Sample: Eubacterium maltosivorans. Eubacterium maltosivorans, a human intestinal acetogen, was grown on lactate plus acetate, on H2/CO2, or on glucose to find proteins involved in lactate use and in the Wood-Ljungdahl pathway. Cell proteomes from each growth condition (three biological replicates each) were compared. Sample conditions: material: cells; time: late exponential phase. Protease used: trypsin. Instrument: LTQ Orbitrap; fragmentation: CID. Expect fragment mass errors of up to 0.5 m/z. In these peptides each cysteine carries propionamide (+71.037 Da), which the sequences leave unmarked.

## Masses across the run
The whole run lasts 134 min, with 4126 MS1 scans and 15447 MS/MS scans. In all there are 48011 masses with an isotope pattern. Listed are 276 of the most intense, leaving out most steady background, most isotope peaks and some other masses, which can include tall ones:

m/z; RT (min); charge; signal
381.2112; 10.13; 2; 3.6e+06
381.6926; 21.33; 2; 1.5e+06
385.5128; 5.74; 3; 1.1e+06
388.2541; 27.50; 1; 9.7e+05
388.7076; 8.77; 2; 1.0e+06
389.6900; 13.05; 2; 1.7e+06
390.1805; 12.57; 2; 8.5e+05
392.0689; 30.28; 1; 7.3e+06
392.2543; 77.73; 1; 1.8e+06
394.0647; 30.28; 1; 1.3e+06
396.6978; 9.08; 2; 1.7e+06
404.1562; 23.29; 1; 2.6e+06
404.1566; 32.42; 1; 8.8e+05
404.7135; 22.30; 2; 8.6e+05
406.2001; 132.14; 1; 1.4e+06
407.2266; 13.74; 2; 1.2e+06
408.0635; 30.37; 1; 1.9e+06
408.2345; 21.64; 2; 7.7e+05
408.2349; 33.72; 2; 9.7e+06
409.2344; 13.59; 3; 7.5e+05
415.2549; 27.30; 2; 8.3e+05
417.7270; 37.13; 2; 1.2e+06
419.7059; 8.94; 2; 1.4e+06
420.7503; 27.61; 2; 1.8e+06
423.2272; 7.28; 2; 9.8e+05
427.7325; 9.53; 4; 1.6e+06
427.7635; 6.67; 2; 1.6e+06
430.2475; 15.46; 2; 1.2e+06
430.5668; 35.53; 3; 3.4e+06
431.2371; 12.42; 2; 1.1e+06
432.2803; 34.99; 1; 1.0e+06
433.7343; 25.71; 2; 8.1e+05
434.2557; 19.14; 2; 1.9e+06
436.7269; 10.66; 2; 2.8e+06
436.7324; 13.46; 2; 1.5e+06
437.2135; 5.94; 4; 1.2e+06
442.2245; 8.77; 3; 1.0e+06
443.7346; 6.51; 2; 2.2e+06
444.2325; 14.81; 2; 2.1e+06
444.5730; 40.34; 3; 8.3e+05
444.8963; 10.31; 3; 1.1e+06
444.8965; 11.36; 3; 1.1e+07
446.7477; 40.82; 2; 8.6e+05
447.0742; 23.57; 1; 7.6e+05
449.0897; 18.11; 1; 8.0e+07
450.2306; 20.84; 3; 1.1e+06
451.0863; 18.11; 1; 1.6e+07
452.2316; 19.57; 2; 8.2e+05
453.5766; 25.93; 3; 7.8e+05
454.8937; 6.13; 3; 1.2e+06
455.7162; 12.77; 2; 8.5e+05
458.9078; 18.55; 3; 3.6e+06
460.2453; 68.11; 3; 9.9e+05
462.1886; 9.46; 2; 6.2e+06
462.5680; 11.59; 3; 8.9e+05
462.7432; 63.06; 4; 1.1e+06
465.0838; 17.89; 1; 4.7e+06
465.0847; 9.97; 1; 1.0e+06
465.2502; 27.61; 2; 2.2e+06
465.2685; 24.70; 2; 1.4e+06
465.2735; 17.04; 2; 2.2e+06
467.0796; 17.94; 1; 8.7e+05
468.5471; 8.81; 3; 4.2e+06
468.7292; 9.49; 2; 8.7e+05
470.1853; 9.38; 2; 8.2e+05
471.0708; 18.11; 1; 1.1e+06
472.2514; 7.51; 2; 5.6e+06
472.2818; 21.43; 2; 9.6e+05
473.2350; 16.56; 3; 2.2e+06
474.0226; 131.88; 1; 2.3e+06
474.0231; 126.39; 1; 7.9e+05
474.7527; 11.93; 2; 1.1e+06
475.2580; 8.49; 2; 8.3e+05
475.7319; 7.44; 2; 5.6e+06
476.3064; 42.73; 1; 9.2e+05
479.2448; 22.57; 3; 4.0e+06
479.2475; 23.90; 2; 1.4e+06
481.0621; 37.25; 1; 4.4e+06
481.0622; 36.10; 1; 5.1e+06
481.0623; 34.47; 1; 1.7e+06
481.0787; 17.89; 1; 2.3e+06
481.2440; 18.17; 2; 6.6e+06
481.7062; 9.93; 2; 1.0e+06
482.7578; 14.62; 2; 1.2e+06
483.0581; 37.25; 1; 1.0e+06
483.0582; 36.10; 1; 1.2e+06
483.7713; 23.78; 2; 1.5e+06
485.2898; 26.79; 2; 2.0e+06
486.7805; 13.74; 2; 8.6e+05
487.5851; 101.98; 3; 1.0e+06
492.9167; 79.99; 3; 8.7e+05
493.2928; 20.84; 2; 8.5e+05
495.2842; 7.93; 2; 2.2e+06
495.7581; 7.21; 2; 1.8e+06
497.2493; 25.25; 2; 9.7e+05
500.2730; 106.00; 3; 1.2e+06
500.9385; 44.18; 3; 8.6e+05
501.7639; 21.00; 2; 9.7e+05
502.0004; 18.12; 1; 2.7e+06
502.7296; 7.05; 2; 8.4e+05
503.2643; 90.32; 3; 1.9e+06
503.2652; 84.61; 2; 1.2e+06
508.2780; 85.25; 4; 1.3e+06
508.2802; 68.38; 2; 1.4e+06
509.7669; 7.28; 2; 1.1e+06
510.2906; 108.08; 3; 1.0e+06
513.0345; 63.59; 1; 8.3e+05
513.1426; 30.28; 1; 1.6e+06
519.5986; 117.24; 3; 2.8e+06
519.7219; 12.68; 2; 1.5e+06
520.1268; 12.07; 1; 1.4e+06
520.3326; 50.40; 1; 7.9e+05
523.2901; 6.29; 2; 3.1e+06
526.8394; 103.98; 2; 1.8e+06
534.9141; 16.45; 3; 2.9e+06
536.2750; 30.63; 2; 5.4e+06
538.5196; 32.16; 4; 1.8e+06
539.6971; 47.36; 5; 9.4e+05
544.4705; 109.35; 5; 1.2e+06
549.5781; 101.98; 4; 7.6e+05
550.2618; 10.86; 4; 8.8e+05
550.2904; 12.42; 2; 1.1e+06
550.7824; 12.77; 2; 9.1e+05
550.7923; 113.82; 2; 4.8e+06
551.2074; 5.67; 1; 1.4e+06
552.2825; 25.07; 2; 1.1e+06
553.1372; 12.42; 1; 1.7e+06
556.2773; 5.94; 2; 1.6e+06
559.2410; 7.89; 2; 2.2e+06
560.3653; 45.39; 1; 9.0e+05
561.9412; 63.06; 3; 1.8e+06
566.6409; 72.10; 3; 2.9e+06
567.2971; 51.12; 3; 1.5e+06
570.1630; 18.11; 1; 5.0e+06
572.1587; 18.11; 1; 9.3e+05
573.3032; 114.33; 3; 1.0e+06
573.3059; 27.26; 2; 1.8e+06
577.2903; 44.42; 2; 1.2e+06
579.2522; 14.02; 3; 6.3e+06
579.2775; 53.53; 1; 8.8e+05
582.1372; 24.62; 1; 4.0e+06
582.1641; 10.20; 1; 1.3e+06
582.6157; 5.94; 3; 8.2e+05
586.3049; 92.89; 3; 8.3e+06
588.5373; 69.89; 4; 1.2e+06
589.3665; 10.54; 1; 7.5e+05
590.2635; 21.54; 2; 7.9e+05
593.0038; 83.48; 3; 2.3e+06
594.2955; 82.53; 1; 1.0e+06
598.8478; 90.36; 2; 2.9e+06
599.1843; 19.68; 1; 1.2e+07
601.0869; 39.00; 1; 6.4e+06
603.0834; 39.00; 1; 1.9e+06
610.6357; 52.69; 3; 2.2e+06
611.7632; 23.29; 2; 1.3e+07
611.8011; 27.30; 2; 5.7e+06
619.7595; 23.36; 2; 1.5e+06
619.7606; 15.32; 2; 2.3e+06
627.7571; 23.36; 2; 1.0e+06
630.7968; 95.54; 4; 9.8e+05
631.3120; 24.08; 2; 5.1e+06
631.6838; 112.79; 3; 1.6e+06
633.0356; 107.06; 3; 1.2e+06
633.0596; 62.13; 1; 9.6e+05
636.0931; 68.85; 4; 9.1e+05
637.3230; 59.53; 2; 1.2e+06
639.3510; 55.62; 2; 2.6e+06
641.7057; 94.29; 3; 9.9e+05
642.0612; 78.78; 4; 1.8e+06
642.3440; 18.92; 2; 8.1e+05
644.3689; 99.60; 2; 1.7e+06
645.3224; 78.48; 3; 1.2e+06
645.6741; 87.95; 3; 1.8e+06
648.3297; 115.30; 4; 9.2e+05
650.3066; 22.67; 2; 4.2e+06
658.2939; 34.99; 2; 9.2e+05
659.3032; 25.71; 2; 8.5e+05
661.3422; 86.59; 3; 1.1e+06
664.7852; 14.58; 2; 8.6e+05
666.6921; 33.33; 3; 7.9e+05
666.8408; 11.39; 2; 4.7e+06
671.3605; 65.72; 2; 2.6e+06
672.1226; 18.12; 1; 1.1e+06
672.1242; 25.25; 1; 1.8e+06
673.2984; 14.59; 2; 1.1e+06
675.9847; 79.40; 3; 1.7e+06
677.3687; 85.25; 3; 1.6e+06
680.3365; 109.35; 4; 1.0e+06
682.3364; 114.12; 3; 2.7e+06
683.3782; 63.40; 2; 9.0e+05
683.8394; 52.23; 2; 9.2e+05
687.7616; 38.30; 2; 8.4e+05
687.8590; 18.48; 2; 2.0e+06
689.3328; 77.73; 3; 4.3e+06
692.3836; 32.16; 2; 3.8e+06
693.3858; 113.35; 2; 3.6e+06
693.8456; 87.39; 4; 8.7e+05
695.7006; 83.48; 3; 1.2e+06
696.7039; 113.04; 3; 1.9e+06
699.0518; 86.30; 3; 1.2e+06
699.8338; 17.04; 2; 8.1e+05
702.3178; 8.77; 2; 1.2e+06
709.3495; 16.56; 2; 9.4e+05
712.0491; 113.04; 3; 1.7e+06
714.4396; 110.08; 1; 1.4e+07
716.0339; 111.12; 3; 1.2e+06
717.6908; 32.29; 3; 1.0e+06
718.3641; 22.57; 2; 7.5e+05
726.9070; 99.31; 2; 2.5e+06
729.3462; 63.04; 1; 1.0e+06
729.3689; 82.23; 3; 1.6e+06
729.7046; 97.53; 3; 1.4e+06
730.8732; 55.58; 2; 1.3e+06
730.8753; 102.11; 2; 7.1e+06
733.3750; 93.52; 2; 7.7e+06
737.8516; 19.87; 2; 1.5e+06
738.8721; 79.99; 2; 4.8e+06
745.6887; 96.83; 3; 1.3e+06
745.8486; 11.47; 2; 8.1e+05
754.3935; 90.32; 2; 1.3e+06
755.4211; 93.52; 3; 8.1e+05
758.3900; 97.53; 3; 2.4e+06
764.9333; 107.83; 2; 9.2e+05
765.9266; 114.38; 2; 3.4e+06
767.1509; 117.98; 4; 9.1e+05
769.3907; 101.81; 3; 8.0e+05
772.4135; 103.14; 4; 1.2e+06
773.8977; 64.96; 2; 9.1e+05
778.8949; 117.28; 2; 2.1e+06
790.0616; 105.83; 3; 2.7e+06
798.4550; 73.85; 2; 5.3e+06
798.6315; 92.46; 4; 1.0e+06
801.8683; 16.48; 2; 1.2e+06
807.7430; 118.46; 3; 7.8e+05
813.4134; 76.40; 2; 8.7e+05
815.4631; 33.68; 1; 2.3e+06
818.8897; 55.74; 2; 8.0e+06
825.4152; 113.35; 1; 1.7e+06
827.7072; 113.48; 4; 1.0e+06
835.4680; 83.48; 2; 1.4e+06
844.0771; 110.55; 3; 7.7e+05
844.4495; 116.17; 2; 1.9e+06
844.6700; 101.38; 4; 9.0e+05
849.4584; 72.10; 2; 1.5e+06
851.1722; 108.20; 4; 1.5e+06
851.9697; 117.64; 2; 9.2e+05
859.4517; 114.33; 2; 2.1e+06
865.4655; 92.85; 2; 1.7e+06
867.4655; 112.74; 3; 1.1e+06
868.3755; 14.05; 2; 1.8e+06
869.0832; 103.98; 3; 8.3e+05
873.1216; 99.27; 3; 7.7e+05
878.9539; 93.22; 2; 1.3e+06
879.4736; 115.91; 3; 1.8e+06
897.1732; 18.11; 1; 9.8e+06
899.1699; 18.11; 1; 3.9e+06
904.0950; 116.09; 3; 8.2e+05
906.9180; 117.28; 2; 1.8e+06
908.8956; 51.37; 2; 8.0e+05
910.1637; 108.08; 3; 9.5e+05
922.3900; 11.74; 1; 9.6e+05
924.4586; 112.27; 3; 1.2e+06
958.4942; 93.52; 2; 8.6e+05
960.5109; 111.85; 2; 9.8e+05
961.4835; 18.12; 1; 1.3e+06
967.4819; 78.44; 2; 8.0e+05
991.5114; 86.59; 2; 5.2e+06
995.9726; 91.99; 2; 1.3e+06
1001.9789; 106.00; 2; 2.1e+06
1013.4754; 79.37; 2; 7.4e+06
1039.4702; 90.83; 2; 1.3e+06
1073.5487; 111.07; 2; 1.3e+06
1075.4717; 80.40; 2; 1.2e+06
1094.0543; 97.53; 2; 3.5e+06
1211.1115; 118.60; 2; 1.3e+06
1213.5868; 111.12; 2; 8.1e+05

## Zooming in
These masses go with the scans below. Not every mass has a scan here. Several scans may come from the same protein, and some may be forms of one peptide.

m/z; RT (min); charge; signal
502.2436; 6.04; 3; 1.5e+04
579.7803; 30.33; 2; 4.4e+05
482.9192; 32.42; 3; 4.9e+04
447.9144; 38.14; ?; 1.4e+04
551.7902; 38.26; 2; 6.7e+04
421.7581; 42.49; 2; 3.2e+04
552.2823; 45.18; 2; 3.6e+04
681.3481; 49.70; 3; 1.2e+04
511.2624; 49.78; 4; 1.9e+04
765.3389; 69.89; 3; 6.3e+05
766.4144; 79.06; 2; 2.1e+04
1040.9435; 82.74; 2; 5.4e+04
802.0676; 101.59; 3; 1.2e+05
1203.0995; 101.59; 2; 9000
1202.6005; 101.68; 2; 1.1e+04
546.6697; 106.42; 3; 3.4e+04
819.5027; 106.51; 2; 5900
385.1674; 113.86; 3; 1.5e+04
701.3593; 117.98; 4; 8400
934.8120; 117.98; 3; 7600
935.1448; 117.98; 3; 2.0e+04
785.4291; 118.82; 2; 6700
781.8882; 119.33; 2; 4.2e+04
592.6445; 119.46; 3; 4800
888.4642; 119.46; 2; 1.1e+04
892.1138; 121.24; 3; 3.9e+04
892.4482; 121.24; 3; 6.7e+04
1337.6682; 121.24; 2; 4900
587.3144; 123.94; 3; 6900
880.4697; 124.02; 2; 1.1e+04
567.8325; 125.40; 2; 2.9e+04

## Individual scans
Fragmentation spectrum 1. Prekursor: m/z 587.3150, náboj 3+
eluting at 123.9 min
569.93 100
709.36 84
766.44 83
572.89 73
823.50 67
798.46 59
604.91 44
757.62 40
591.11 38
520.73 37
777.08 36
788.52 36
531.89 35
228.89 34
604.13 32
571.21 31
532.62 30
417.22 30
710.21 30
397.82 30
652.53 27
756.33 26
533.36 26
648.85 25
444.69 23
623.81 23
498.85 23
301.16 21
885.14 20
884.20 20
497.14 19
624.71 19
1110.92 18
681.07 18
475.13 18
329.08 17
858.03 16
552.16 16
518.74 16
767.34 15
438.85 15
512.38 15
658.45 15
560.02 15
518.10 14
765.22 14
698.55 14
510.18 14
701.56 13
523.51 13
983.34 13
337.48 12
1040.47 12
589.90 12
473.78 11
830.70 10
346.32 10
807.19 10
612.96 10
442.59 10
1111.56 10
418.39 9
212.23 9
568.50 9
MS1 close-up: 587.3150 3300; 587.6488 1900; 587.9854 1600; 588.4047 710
Proposed peptide: DLLDSLVQVGAMTAQAK, 99%
Source protein: peptidylprolyl isomerase (CPZ25_009215, A0A4P9C9R7)
Fragment annotation: b2 at 228.89, y3-NH3 or b6++ at 329.08, y4 at 417.22, y4 13C at 418.39, b8++ at 442.59, y5 at 518.10, b10++ at 520.73, y11++ at 552.16, y13++ at 652.53, b7 at 756.33, y15++ at 766.44, y8 at 777.08, b16-H2O++ at 798.46, b16++ at 807.19, b8 at 884.20, b9 at 983.34, b10 at 1040.47, b11 at 1111.56

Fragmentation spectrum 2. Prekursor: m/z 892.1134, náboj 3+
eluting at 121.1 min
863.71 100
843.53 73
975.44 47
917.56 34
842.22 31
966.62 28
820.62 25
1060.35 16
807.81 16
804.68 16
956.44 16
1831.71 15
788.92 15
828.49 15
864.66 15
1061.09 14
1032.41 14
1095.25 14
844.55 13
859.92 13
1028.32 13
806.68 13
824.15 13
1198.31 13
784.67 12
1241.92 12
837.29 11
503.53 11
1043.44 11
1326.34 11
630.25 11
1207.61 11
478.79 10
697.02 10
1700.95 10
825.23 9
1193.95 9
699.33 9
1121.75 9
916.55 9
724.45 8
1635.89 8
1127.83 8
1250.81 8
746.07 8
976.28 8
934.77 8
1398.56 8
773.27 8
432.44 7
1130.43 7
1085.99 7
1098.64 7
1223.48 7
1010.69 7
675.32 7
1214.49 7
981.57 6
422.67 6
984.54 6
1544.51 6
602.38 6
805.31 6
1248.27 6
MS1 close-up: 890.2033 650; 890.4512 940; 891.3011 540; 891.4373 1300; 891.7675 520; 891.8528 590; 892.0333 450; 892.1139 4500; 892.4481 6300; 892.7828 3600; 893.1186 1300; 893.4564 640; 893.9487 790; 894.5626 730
Proposed peptide: TAADAAEIVGEGLQAFCIPGSVAEQR, 99%
Source protein: GGGtGRT protein (CPZ25_016665, A0A4V1GMD3)
Fragment annotation: y9++ at 478.79, y5 at 602.38, b7 at 630.25, b15++ at 699.33, y7 at 746.07, b16++ at 773.27, y15++ or b9-H2O at 824.15, b9 at 842.22, y8 at 843.53, y8 13C at 844.55, b17++ at 859.92, b18++ at 916.55, y9 at 956.44, y18++ at 966.62, b20-H2O++ at 984.54, b11 at 1028.32, b23++ at 1121.75, y10 at 1130.43, b13 at 1198.31, b25++ at 1250.81, b14 at 1326.34, b16 at 1544.51, b18 at 1831.71

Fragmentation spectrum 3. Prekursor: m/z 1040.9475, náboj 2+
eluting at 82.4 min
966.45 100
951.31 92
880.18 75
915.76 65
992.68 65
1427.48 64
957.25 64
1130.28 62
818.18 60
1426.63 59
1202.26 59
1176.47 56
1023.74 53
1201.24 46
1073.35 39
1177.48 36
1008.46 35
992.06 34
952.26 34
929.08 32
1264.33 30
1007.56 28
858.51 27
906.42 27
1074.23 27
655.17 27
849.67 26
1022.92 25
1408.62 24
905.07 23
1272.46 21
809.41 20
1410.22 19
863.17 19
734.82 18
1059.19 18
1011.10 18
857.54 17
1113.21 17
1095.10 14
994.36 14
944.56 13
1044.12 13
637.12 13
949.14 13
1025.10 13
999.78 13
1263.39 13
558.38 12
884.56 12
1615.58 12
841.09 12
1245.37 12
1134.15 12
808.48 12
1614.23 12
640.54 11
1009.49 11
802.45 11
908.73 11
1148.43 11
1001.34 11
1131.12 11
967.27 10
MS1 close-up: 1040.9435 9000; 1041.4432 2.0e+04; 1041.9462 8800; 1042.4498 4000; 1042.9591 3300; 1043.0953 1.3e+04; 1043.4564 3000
Proposed peptide: TLHPDNMAAGPASYGMTDTM, 99%
Source protein: GGGtGRT protein (CPZ25_016665, A0A4V1GMD3)
Fragment annotation: y6-H2O at 637.12, y6 at 655.17, b7 at 809.41, y7 at 818.18, b17++ at 858.51, b8-NH3 at 863.17, b8 at 880.18, y8 at 905.07, b18++ at 915.76, b9 at 951.31, b9 13C at 952.26, b19++ at 966.45, b10 at 1008.46, b10 13C at 1009.49, y10 at 1073.35, y10 13C at 1074.23, y11 at 1130.28, y11 13C at 1131.12, b12 at 1176.47, b12 13C at 1177.48, y12 at 1201.24, b13-H2O at 1245.37, b13 at 1263.39, y13 at 1272.46, b14-H2O at 1408.62, b14 at 1426.63, b14 13C at 1427.48, y16-NH3 at 1615.58

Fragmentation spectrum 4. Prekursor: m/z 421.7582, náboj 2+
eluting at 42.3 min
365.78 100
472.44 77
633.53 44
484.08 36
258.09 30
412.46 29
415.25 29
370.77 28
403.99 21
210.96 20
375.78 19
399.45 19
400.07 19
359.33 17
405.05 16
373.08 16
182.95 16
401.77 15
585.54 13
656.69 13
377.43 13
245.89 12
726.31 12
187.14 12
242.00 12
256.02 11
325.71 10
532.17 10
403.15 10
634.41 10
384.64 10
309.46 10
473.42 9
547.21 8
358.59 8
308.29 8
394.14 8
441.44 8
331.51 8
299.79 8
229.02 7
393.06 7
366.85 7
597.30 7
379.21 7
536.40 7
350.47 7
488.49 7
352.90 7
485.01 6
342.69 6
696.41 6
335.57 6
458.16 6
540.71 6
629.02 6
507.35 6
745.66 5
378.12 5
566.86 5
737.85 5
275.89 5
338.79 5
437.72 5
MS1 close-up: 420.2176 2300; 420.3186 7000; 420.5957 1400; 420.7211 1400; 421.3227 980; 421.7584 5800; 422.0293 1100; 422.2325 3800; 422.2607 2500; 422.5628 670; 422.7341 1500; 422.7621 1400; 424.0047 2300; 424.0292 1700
Proposed peptide: DAALIIAR, 98%
Source protein: GGGtGRT protein (CPZ25_016665, A0A4V1GMD3)
Fragment annotation: b2 at 187.14, b3 at 258.09, y3 at 359.33, y4 at 472.44, y4 13C at 473.42, b5 at 484.08, b5 13C at 485.01, y5 at 585.54, b6 at 597.30, y6 at 656.69

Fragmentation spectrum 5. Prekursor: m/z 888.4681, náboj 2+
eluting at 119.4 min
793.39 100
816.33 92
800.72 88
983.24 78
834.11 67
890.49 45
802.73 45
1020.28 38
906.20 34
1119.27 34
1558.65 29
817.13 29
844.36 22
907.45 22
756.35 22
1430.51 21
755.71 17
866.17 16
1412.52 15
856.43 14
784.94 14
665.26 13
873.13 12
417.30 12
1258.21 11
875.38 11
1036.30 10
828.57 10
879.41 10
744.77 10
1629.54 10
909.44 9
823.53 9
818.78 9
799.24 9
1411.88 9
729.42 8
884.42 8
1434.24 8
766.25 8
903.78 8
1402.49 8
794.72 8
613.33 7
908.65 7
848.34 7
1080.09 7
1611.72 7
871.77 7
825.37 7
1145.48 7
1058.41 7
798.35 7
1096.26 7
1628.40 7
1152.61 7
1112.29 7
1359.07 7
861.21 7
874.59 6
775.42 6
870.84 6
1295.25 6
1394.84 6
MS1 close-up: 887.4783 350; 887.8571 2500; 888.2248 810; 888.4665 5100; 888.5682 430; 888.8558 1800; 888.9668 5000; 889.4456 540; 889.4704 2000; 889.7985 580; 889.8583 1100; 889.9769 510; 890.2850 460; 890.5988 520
Compared with scan 1, the neutral mass is about 16.00 Da heavier. The peaks in common include that scan's b7, b8, b9 and y4. Shifted by that mass: scan 1's y8 to 793.39.
Proposed peptide: DLLDSLVQVGAM(+15.99)TAQAK, 99%
Source protein: peptidylprolyl isomerase (CPZ25_009215, A0A4P9C9R7)
Fragment annotation: y4 at 417.30, y6 at 665.26, b7 at 756.35, y8 at 793.39, b8-H2O at 866.17, y9-NH3 at 875.38, precursor-H2O++ at 879.41, b8 at 884.42, b9 at 983.24, y10 at 1020.28, y11 at 1119.27, a14 at 1402.49, b14-H2O at 1412.52, b14 at 1430.51, b15 at 1558.65, b16-H2O at 1611.72, b16 at 1629.54

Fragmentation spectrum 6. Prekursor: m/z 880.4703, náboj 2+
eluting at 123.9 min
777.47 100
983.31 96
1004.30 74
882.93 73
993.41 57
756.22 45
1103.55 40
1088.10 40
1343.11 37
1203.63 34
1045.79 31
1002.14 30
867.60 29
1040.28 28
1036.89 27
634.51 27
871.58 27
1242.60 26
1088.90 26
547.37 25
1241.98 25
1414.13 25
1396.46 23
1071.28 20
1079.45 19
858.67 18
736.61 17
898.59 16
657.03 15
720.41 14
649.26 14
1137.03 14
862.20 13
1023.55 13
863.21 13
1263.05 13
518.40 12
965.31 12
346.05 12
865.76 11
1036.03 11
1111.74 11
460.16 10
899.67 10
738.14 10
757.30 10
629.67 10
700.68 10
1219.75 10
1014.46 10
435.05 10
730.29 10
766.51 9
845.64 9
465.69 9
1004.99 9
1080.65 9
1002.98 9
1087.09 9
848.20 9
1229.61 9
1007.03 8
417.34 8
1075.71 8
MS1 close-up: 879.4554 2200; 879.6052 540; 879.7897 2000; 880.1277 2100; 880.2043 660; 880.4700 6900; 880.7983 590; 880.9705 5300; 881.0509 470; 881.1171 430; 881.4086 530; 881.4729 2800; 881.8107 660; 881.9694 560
The same neutral mass as scan 1, in a different charge state and at about the same time. The peaks in common include that scan's b7, b9, b10, y8 and y15++.
Proposed peptide: DLLDSLVQVGAMTAQAK, 99%
Source protein: peptidylprolyl isomerase (CPZ25_009215, A0A4P9C9R7)
Fragment annotation: y3 at 346.05, y6 at 649.26, b6 at 657.03, y7 at 720.41, b7-H2O at 738.14, b7 at 756.22, b7 13C at 757.30, y15++ at 766.51, y8 at 777.47, precursor-H2O++ at 871.58, b9-H2O at 965.31, b9 at 983.31, y10 at 1004.30, b10 at 1040.28, y11 at 1103.55, b12 at 1242.60, b14-H2O at 1396.46

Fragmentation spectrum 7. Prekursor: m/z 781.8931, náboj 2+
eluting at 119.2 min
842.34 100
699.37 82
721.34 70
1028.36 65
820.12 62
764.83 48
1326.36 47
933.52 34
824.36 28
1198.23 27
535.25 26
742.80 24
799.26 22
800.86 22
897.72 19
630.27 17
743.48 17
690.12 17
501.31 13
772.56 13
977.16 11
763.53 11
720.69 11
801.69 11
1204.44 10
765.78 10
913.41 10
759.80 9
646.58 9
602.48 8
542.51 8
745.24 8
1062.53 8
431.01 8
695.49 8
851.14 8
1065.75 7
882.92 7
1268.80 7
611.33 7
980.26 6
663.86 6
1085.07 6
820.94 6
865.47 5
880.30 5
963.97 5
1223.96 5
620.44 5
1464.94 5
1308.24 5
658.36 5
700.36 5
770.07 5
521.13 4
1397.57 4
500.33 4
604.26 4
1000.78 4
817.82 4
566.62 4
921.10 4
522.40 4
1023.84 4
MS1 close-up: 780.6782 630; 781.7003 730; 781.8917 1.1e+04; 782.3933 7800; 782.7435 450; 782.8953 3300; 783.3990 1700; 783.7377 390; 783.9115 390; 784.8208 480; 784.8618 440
Relative to scan 2, this peptide measures about 1111.55 Da lighter. Shared peaks include that scan's b7, b9, b11 and b14.
Proposed peptide: TAADAAEIVGEGLQAF, 99%
Source protein: GGGtGRT protein (CPZ25_016665, A0A4V1GMD3)
Fragment annotation: b6 at 501.31, y5 at 535.25, b7 at 630.27, y7 at 721.34, b8 at 743.48, y8 at 820.12, y8 13C at 820.94, b9-H2O at 824.36, b9 at 842.34, y9 at 933.52, b11 at 1028.36, y10 at 1062.53, y12 at 1204.44, b14 at 1326.36, b15 at 1397.57

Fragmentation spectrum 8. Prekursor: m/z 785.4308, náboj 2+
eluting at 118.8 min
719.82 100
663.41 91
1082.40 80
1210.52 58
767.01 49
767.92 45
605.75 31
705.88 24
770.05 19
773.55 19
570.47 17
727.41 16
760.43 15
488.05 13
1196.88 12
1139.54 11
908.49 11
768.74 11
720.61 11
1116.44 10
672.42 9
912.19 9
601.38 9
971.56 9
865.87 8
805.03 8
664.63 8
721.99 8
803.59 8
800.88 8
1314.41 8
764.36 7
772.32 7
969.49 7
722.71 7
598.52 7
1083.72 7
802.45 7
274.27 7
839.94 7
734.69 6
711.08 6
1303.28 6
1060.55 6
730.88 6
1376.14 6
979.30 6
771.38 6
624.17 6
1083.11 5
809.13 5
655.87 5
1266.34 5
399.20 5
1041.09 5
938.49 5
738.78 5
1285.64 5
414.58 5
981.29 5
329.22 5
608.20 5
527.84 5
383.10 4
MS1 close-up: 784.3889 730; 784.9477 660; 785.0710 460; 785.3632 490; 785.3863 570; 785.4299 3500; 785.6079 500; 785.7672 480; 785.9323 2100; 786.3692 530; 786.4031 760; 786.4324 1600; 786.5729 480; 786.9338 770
Proposed peptide: GIQDNIEKAIGADIL, 99%
Source protein: V-type ATP synthase subunit F (CPZ25_003375, A0A4P9C4R3)
Fragment annotation: y5 at 488.05, y6 at 601.38, b12++ at 605.75, b6-NH3 at 624.17, b13++ at 663.41, y7 at 672.42, b14++ at 719.82, b7 at 770.05, b9 at 969.49, b10 at 1082.40, b11 at 1139.54, b12 at 1210.52

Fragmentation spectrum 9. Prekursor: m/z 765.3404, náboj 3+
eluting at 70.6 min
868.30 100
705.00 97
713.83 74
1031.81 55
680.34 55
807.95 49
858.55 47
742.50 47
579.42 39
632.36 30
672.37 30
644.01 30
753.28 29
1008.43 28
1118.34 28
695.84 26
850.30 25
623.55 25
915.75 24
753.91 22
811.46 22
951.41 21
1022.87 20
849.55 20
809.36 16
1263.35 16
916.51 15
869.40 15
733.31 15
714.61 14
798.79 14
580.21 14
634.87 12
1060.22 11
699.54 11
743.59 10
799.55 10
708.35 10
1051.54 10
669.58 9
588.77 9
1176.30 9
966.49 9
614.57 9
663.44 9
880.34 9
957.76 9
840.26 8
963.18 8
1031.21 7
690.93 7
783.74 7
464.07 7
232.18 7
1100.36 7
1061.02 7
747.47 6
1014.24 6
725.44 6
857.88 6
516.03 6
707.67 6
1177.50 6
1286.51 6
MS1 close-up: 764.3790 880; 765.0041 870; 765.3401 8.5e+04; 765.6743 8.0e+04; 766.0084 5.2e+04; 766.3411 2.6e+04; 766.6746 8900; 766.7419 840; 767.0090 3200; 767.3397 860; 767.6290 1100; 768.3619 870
Against scan 3, this peptide measures about 213.12 Da heavier. Shared peaks include that scan's b7, b8, b9, b10, b17++, b18++ and b19++. Moved by the same mass: that scan's y6 to 868.30 (y8 here), y8 to 1118.34 (y10 here), y10 to 1286.51 (y12 here).
Proposed peptide: TLHPDNMAAGPASYGMTDTMGR, 99%
Source protein: GGGtGRT protein (CPZ25_016665, A0A4V1GMD3)
Fragment annotation: y2 at 232.18, y4 at 464.07, y5 at 579.42, b12++ at 588.77, b13-H2O++ at 623.55, b13++ at 632.36, y12-H2O++ at 634.87, y12++ at 644.01, y13-H2O++ or y6-NH3 at 663.44, y13++ at 672.37, y6 at 680.34, b14-H2O++ at 705.00, y14++ at 707.67, b14++ at 713.83, b15-H2O++ at 733.31, b15++ at 742.50, b16++ at 807.95, b7 at 809.36, y7 at 811.46, b17-H2O++ at 849.55, b17++ at 858.55, y8 at 868.30, y8 13C at 869.40, b8 at 880.34, b18++ at 915.75, b9 at 951.41, b19++ at 966.49, b10 at 1008.43, b20++ at 1031.81, b21-H2O++ at 1051.54, y10-H2O at 1100.36, y10 at 1118.34, y12 at 1286.51

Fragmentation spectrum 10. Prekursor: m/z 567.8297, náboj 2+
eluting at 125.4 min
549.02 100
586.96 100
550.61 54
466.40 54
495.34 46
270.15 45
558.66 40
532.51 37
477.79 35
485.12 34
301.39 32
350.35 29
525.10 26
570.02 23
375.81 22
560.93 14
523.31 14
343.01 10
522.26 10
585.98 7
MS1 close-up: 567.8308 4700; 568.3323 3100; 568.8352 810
Proposed peptide: not identified

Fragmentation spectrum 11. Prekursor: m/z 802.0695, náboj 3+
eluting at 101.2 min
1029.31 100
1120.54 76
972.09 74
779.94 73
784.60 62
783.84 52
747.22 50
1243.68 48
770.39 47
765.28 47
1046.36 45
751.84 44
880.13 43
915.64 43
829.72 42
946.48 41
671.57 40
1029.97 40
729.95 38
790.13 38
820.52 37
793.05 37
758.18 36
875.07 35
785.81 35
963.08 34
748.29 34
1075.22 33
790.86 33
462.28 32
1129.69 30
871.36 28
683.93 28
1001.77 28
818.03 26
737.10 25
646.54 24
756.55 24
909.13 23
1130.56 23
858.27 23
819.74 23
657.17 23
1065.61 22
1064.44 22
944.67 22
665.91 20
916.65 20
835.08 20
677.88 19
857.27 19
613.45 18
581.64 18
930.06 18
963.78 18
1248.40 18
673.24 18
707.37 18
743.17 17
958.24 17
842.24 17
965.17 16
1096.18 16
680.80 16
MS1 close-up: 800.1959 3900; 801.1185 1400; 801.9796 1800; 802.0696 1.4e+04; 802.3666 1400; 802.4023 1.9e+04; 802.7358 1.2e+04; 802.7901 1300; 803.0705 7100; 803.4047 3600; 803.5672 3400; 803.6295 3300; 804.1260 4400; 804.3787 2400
Proposed peptide: KDNVTIDEGAAESQAQTALDSLK, 99%
Source protein: peptidylprolyl isomerase (CPZ25_009215, A0A4P9C9R7)
Fragment annotation: y4 at 462.28, y11++ at 581.64, b12-H2O++ at 613.45, b13++ at 665.91, b14++ at 729.95, y7 at 747.22, b15-H2O++ at 756.55, b15++ at 765.28, b16++ at 829.72, b17++ at 880.13, b18++ at 915.64, y9 at 946.48, b19++ at 972.09, b20++ at 1029.31, b22++ or y22-H2O++ at 1129.69, b12 at 1243.68

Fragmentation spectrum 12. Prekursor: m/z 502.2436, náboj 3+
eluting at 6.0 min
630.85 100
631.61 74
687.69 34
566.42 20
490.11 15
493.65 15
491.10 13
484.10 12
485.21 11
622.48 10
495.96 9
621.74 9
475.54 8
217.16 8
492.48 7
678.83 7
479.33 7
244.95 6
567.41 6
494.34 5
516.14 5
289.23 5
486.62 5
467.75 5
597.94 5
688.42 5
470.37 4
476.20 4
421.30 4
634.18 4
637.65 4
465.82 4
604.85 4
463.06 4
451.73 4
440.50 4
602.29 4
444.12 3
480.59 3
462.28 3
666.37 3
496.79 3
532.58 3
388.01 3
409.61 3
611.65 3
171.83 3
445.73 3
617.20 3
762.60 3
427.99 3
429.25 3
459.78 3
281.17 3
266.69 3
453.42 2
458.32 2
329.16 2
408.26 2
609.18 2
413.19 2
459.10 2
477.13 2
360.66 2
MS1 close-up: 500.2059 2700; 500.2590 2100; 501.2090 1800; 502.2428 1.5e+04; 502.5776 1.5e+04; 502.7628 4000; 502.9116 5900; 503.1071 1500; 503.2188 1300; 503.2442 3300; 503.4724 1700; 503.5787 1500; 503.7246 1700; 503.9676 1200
Proposed peptide: MIETQQNKNENR, 99%
Source protein: Ribonuclease J (rnj, A0A4V1GLY9)
Fragment annotation: a2 at 217.16, y2 at 289.23, y9++ at 566.42, y10-H2O++ at 621.74, y10++ at 630.85, y11++ at 687.69

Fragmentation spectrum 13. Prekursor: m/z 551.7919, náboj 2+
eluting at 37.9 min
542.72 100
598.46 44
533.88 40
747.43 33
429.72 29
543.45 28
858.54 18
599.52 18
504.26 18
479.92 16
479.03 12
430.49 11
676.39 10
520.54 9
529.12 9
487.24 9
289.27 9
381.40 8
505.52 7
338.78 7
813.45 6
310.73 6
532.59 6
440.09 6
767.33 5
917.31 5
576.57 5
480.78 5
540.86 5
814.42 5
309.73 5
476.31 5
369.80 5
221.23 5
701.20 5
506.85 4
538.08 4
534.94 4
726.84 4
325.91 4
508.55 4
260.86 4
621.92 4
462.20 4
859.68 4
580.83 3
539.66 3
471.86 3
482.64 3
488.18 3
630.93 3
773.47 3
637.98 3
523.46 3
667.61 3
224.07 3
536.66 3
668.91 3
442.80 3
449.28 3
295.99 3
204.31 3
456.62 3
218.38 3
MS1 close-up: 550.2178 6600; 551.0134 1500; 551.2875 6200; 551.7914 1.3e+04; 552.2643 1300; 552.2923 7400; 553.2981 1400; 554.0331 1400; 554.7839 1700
Proposed peptide: ANGIASLEEAK, 65% / AGDPYPVINR with an M+1 precursor, 10% / none of these, 25%
Source protein: GGGtGRT protein (CPZ25_016665, A0A4V1GMD3), if the peptide is right
Fragment annotation, taking the likeliest candidate: y4 at 476.31, precursor-H2O++ at 542.72, y6 at 676.39, y7 at 747.43

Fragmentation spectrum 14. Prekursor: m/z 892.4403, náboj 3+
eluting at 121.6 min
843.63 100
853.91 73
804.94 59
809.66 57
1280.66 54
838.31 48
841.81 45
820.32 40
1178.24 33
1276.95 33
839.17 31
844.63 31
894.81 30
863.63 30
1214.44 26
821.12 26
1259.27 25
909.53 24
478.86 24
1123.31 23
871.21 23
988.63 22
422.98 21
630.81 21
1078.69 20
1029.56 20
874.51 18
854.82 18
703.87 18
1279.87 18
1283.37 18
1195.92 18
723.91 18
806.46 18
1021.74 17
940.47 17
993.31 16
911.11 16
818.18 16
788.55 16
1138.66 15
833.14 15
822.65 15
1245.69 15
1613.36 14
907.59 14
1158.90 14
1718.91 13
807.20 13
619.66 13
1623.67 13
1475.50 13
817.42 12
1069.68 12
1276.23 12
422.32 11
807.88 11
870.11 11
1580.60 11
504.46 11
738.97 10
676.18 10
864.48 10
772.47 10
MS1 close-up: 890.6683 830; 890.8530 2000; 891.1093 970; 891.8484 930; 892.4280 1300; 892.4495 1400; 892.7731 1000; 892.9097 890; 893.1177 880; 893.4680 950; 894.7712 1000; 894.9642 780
Proposed peptide: no confident match

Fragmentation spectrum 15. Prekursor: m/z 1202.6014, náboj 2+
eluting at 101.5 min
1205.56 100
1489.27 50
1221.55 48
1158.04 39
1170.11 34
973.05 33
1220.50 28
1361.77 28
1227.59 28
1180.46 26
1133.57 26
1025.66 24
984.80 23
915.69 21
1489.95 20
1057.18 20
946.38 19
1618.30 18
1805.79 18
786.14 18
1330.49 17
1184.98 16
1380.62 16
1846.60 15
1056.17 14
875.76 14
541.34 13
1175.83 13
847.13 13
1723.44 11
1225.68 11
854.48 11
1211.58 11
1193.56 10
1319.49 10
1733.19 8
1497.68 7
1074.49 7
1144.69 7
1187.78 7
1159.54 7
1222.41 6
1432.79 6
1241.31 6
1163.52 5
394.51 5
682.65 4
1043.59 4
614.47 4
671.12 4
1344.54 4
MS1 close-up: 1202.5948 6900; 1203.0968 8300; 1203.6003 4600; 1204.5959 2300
Proposed peptide: KDNVTIDEGAAESQAQTALDSLK, 90%
Source protein: peptidylprolyl isomerase (CPZ25_009215, A0A4P9C9R7)
Fragment annotation: b5-NH3 at 541.34, b6 at 671.12, b7 at 786.14, y9 at 946.38, b10 at 1043.59, y10 at 1074.49, precursor-H2O++ at 1193.56, b13 at 1330.49, y13-NH3 at 1344.54, y13 at 1361.77, y14 at 1432.79, y15 at 1489.27, y18 at 1846.60

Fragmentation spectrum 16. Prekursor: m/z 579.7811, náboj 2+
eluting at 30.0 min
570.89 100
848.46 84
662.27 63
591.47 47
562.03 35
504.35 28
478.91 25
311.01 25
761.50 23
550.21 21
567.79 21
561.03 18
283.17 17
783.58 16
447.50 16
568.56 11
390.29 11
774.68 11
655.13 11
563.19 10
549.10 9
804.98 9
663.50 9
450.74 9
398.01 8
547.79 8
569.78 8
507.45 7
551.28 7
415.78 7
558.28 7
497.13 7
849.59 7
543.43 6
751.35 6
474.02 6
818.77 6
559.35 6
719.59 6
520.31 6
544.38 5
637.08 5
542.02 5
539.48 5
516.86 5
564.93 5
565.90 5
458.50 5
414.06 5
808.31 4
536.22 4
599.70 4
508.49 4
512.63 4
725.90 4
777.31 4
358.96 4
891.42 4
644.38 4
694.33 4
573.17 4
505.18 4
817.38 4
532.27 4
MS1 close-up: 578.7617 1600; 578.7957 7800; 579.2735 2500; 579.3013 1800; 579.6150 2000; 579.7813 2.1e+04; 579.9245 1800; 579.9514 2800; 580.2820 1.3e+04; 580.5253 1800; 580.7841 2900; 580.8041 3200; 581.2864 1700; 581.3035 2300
Proposed peptide: YFSVASGGGTGR, 99%
Source protein: GGGtGRT protein (CPZ25_016665, A0A4V1GMD3)
Fragment annotation: a2 at 283.17, b2 at 311.01, y4 at 390.29, b3 at 398.01, y5 at 447.50, y6 at 504.35, y6 13C at 505.18, b5-H2O at 550.21, b5-H2O 13C at 551.28, precursor-H2O++ at 570.89, y7 at 591.47, y8-H2O at 644.38, y8 at 662.27, b7-H2O at 694.33, b8-H2O at 751.35, y9 at 761.50, y10 at 848.46, y10 13C at 849.59

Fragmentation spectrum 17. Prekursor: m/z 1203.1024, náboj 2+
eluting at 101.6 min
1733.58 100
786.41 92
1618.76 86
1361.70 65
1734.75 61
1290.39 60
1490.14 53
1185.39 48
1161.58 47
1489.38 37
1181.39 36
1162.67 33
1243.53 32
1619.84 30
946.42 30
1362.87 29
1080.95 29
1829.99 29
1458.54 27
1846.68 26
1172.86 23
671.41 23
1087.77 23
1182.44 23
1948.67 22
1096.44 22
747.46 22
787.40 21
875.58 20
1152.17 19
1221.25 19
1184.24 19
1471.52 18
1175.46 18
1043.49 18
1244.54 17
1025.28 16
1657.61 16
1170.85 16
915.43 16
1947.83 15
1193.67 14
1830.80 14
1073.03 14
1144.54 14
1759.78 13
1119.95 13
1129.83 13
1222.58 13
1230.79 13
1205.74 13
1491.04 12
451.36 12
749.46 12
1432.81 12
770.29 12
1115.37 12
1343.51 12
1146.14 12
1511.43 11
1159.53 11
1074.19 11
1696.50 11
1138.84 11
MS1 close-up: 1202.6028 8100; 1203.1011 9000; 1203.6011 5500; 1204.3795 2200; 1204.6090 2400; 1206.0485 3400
Proposed peptide: KDNVTIDEGAAESQAQTALDSLK with an M+1 precursor, 99%
Source protein: peptidylprolyl isomerase (CPZ25_009215, A0A4P9C9R7)
Fragment annotation: b6 at 671.41, y7 at 747.46, b7 at 786.41, b7 13C at 787.40, y8 at 875.58, b8 at 915.43, y9 at 946.42, b10-H2O at 1025.28, b10 at 1043.49, y21++ at 1080.95, b11-H2O at 1096.44, y22++ at 1138.84, y11-NH3 at 1144.54, y11 at 1161.58, y11 13C at 1162.67, precursor-H2O++ at 1193.67, b12 at 1243.53, b12 13C at 1244.54, y12 at 1290.39, y13 at 1361.70, y13 13C at 1362.87, y14 at 1432.81, b14 at 1458.54, y15 at 1489.38, y16 at 1618.76, y16 13C at 1619.84, b16 at 1657.61, y17 at 1733.58, y17 13C at 1734.75, b18 at 1829.99, b18 13C at 1830.80, y18 at 1846.68, y19 at 1947.83

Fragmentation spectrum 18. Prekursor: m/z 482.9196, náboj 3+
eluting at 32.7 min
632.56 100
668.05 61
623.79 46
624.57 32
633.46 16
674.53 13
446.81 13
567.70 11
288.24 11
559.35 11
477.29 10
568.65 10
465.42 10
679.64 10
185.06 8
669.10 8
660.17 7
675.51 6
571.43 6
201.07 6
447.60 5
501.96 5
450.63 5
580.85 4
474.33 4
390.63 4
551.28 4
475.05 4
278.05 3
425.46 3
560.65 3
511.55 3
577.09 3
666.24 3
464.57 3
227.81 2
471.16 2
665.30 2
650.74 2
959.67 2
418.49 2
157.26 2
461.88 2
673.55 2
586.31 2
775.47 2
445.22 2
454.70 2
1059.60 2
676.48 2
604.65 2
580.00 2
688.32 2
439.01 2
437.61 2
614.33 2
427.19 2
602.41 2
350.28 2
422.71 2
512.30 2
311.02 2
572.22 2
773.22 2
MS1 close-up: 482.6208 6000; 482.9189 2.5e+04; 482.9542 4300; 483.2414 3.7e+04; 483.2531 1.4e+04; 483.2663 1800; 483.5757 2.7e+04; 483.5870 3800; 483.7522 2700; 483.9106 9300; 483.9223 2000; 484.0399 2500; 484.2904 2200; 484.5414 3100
Proposed peptide: VTEDVKVSDADLR, 99%
Source protein: peptidylprolyl isomerase (CPZ25_009215, A0A4P9C9R7)
Fragment annotation: b2 at 201.07, y2 at 288.24, y4 at 474.33, precursor-H2O+++ at 477.29, y9++ at 501.96, y10++ at 559.35, y11++ at 623.79, y12++ at 674.53, y7 at 775.47

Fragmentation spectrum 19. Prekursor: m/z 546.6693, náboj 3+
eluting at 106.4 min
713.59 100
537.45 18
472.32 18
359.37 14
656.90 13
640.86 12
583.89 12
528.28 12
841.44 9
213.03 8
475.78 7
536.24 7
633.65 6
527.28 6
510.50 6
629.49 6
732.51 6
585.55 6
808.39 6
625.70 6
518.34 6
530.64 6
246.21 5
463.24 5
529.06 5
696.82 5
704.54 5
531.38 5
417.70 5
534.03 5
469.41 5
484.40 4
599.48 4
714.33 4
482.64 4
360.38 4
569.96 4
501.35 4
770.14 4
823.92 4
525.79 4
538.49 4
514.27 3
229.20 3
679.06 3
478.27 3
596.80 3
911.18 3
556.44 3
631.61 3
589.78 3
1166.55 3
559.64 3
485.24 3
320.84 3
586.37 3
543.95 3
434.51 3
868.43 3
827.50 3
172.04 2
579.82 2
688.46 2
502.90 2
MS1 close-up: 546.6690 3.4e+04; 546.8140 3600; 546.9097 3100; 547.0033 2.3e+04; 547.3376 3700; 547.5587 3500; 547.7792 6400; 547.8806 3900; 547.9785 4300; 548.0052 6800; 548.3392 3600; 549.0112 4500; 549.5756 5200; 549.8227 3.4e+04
Compared with scan 4, the neutral mass is about 795.48 Da heavier. Recurring here: that scan's y3, y4 and y5.
Proposed peptide: VILN(+0.98)GLGKDAALIIAR, 95%
Source protein: GGGtGRT protein (CPZ25_016665, A0A4V1GMD3)
Fragment annotation: y2 at 246.21, y3 at 359.37, y3 13C at 360.38, y4 at 472.32, b12++ at 583.89, y5 at 585.55, y5 13C at 586.37, y12++ at 599.48, b13++ at 640.86, y13++ at 656.90, y14++ at 713.59, b15++ at 732.51, y15++ at 770.14

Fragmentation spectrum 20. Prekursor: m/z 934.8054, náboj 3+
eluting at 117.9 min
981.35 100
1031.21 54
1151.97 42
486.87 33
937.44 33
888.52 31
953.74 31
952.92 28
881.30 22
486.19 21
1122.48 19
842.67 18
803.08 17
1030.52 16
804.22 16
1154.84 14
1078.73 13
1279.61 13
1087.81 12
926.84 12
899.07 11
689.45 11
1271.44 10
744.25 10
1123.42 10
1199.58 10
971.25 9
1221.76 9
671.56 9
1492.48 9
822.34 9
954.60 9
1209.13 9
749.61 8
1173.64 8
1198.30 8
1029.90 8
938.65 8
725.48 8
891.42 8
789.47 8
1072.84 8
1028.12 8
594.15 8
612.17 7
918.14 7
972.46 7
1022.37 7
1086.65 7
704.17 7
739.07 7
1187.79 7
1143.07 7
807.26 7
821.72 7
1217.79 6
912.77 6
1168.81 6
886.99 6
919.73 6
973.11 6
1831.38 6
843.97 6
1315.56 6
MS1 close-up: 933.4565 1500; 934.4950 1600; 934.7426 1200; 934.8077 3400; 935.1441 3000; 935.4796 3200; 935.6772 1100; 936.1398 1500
Proposed peptide: TAADAAEIVGEGLQAFCIPGSVAEQRK, 90%
Source protein: GGGtGRT protein (CPZ25_016665, A0A4V1GMD3)
Fragment annotation: y9++ at 486.19, b7-H2O at 612.17, y13++ at 739.07, y14++ at 803.08, b9 at 842.67, b10-H2O at 881.30, y17++ at 952.92, y18++ at 981.35, b21-H2O++ at 1028.12, y19++ at 1030.52, b22++ at 1086.65, b23++ at 1122.48, y21++ at 1151.97, y25++ at 1315.56

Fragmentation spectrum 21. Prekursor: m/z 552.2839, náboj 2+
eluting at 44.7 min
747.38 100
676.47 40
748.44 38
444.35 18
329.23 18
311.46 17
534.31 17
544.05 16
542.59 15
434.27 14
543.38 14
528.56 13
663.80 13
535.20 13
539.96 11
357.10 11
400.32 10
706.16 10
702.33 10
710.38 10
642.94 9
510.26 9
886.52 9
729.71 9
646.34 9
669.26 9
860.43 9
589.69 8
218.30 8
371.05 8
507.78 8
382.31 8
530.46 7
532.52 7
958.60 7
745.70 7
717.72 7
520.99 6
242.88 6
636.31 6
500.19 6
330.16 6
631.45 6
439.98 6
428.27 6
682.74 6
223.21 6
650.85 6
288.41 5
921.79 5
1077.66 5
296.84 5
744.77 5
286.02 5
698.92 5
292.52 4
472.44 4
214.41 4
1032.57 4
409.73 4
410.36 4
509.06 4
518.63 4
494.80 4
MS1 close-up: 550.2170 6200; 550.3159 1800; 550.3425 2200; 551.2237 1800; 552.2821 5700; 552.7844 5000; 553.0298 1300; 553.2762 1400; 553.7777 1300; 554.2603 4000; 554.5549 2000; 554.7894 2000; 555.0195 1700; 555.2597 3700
Proposed peptide: AN(+0.98)GIASLEEAK, 98%
Source protein: GGGtGRT protein (CPZ25_016665, A0A4V1GMD3)
Fragment annotation: y2 at 218.30, a4 or y3-H2O at 329.23, b4 at 357.10, b5-H2O at 410.36, b5 at 428.27, y6 at 676.47, y7 at 747.38, y7 13C at 748.44, y8 at 860.43, b9 at 886.52, y10 at 1032.57

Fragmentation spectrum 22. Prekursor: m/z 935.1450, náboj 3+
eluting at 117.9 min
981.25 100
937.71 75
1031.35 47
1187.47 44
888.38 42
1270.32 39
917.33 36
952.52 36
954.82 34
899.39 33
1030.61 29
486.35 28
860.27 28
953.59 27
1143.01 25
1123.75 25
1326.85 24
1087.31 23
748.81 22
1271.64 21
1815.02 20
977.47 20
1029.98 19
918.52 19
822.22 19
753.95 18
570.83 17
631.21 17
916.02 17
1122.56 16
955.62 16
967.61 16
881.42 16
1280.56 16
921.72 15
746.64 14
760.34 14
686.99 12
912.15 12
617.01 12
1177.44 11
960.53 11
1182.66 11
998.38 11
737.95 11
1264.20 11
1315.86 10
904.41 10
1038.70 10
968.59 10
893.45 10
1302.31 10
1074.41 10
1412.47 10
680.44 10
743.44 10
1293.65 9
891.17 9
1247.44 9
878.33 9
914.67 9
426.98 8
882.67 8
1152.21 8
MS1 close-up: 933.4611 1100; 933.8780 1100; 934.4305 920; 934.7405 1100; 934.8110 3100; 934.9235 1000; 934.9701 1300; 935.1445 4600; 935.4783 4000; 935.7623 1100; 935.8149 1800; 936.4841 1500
Proposed peptide: TAADAAEIVGEGLQAFCIPGSVAEQRK with an M+1 precursor, 55% / TAADAAEIVGEGLQ(+0.98)AFCIPGSVAEQRK, 25% / none of these, 20%
Source protein: GGGtGRT protein (CPZ25_016665, A0A4V1GMD3), if the peptide is right
Fragment annotation, taking the likeliest candidate: y9++ at 486.35, y5 at 631.21, b8 at 743.44, b17++ at 860.27, b10-H2O at 881.42, y16++ at 888.38, b10 at 899.39, y17++ at 952.52, y18++ at 981.25, y19++ at 1030.61, y20++ at 1087.31, y22++ at 1187.47, y24++ at 1280.56, y25++ at 1315.86

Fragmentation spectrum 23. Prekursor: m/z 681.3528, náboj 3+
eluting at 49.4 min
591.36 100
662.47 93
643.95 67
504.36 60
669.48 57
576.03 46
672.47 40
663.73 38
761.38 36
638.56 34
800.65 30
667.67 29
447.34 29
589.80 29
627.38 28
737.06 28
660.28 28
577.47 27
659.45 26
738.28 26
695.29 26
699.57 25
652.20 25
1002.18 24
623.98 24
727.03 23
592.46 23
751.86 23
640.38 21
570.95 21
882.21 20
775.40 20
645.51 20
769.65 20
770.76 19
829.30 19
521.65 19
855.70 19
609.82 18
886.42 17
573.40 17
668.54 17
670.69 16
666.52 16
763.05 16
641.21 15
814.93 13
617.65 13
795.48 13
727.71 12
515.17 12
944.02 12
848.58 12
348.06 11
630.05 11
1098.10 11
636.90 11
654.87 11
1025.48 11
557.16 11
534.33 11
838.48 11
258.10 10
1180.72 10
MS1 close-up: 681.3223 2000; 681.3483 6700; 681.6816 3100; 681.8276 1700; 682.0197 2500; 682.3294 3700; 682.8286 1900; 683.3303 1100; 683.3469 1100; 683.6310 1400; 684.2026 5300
Compared with scan 16, this peptide measures about 883.49 Da heavier. The peaks in common include that scan's y5, y6, y7, y8, y9 and y10.
Proposed peptide: EALEQGKKYFSVASGGGTGR, 99%
Source protein: GGGtGRT protein (CPZ25_016665, A0A4V1GMD3)
Fragment annotation: y5 at 447.34, y6 at 504.36, y7-H2O at 573.40, y7 at 591.36, y7 13C at 592.46, y19+++ at 638.56, y13++ at 643.95, y8 at 662.47, y9 at 761.38, y16++ at 800.65, y10 at 848.58, b17++ at 855.70

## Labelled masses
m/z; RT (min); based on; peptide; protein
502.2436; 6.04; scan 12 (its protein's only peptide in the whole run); MIETQQNKNENR; rnj (rests on one peptide)
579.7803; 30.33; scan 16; YFSVASGGGTGR; GGGtGRT protein (A0A4V1GMD3)
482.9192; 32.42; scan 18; VTEDVKVSDADLR; peptidylprolyl isomerase (A0A4P9C9R7)
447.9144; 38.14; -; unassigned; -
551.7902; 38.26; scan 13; ANGIASLEEAK (uncertain); GGGtGRT protein (A0A4V1GMD3), if the peptide is right
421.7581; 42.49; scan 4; DAALIIAR; GGGtGRT protein (A0A4V1GMD3)
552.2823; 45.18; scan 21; AN(+0.98)GIASLEEAK; GGGtGRT protein (A0A4V1GMD3)
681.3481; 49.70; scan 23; EALEQGKKYFSVASGGGTGR; GGGtGRT protein (A0A4V1GMD3)
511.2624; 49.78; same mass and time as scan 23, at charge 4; EALEQGKKYFSVASGGGTGR; GGGtGRT protein (A0A4V1GMD3)
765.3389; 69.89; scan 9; TLHPDNMAAGPASYGMTDTMGR; GGGtGRT protein (A0A4V1GMD3)
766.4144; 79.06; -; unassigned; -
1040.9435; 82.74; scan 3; TLHPDNMAAGPASYGMTDTM; GGGtGRT protein (A0A4V1GMD3)
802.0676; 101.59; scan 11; KDNVTIDEGAAESQAQTALDSLK; peptidylprolyl isomerase (A0A4P9C9R7)
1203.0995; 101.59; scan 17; KDNVTIDEGAAESQAQTALDSLK with an M+1 precursor; peptidylprolyl isomerase (A0A4P9C9R7)
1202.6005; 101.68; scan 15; KDNVTIDEGAAESQAQTALDSLK; peptidylprolyl isomerase (A0A4P9C9R7)
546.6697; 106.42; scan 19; VILN(+0.98)GLGKDAALIIAR; GGGtGRT protein (A0A4V1GMD3)
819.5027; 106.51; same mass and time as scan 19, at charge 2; VILN(+0.98)GLGKDAALIIAR; GGGtGRT protein (A0A4V1GMD3)
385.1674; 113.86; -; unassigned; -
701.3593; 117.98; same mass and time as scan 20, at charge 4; TAADAAEIVGEGLQAFCIPGSVAEQRK; GGGtGRT protein (A0A4V1GMD3)
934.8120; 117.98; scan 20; TAADAAEIVGEGLQAFCIPGSVAEQRK; GGGtGRT protein (A0A4V1GMD3)
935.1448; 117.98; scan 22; TAADAAEIVGEGLQAFCIPGSVAEQRK with an M+1 precursor (uncertain); GGGtGRT protein (A0A4V1GMD3), if the peptide is right
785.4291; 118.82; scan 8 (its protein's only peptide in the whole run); GIQDNIEKAIGADIL; V-type ATP synthase subunit F (A0A4P9C4R3) (rests on one peptide)
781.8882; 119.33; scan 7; TAADAAEIVGEGLQAF; GGGtGRT protein (A0A4V1GMD3)
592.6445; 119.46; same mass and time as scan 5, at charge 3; DLLDSLVQVGAM(+15.99)TAQAK; peptidylprolyl isomerase (A0A4P9C9R7)
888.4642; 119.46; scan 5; DLLDSLVQVGAM(+15.99)TAQAK; peptidylprolyl isomerase (A0A4P9C9R7)
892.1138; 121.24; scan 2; TAADAAEIVGEGLQAFCIPGSVAEQR; GGGtGRT protein (A0A4V1GMD3)
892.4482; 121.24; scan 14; unassigned; -
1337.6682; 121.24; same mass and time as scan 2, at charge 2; TAADAAEIVGEGLQAFCIPGSVAEQR; GGGtGRT protein (A0A4V1GMD3)
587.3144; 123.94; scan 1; DLLDSLVQVGAMTAQAK; peptidylprolyl isomerase (A0A4P9C9R7)
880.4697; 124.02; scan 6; DLLDSLVQVGAMTAQAK; peptidylprolyl isomerase (A0A4P9C9R7)
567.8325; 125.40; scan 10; unassigned; -

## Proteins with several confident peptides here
- Scans 1, 5, 6, 11, 15, 17 and 18: 3 peptides of peptidylprolyl isomerase (CPZ25_009215, A0A4P9C9R7). These scans cover residues 84-123 and 309-321 of its 497 residues.
- Scans 2, 3, 4, 7, 9, 16, 19, 20, 21 and 23: 10 peptides of GGGtGRT protein (CPZ25_016665, A0A4V1GMD3). These scans cover residues 20-30, 73-99, 151-166 and 245-286 of its 332 residues. Scans 13 and 22 may belong here too.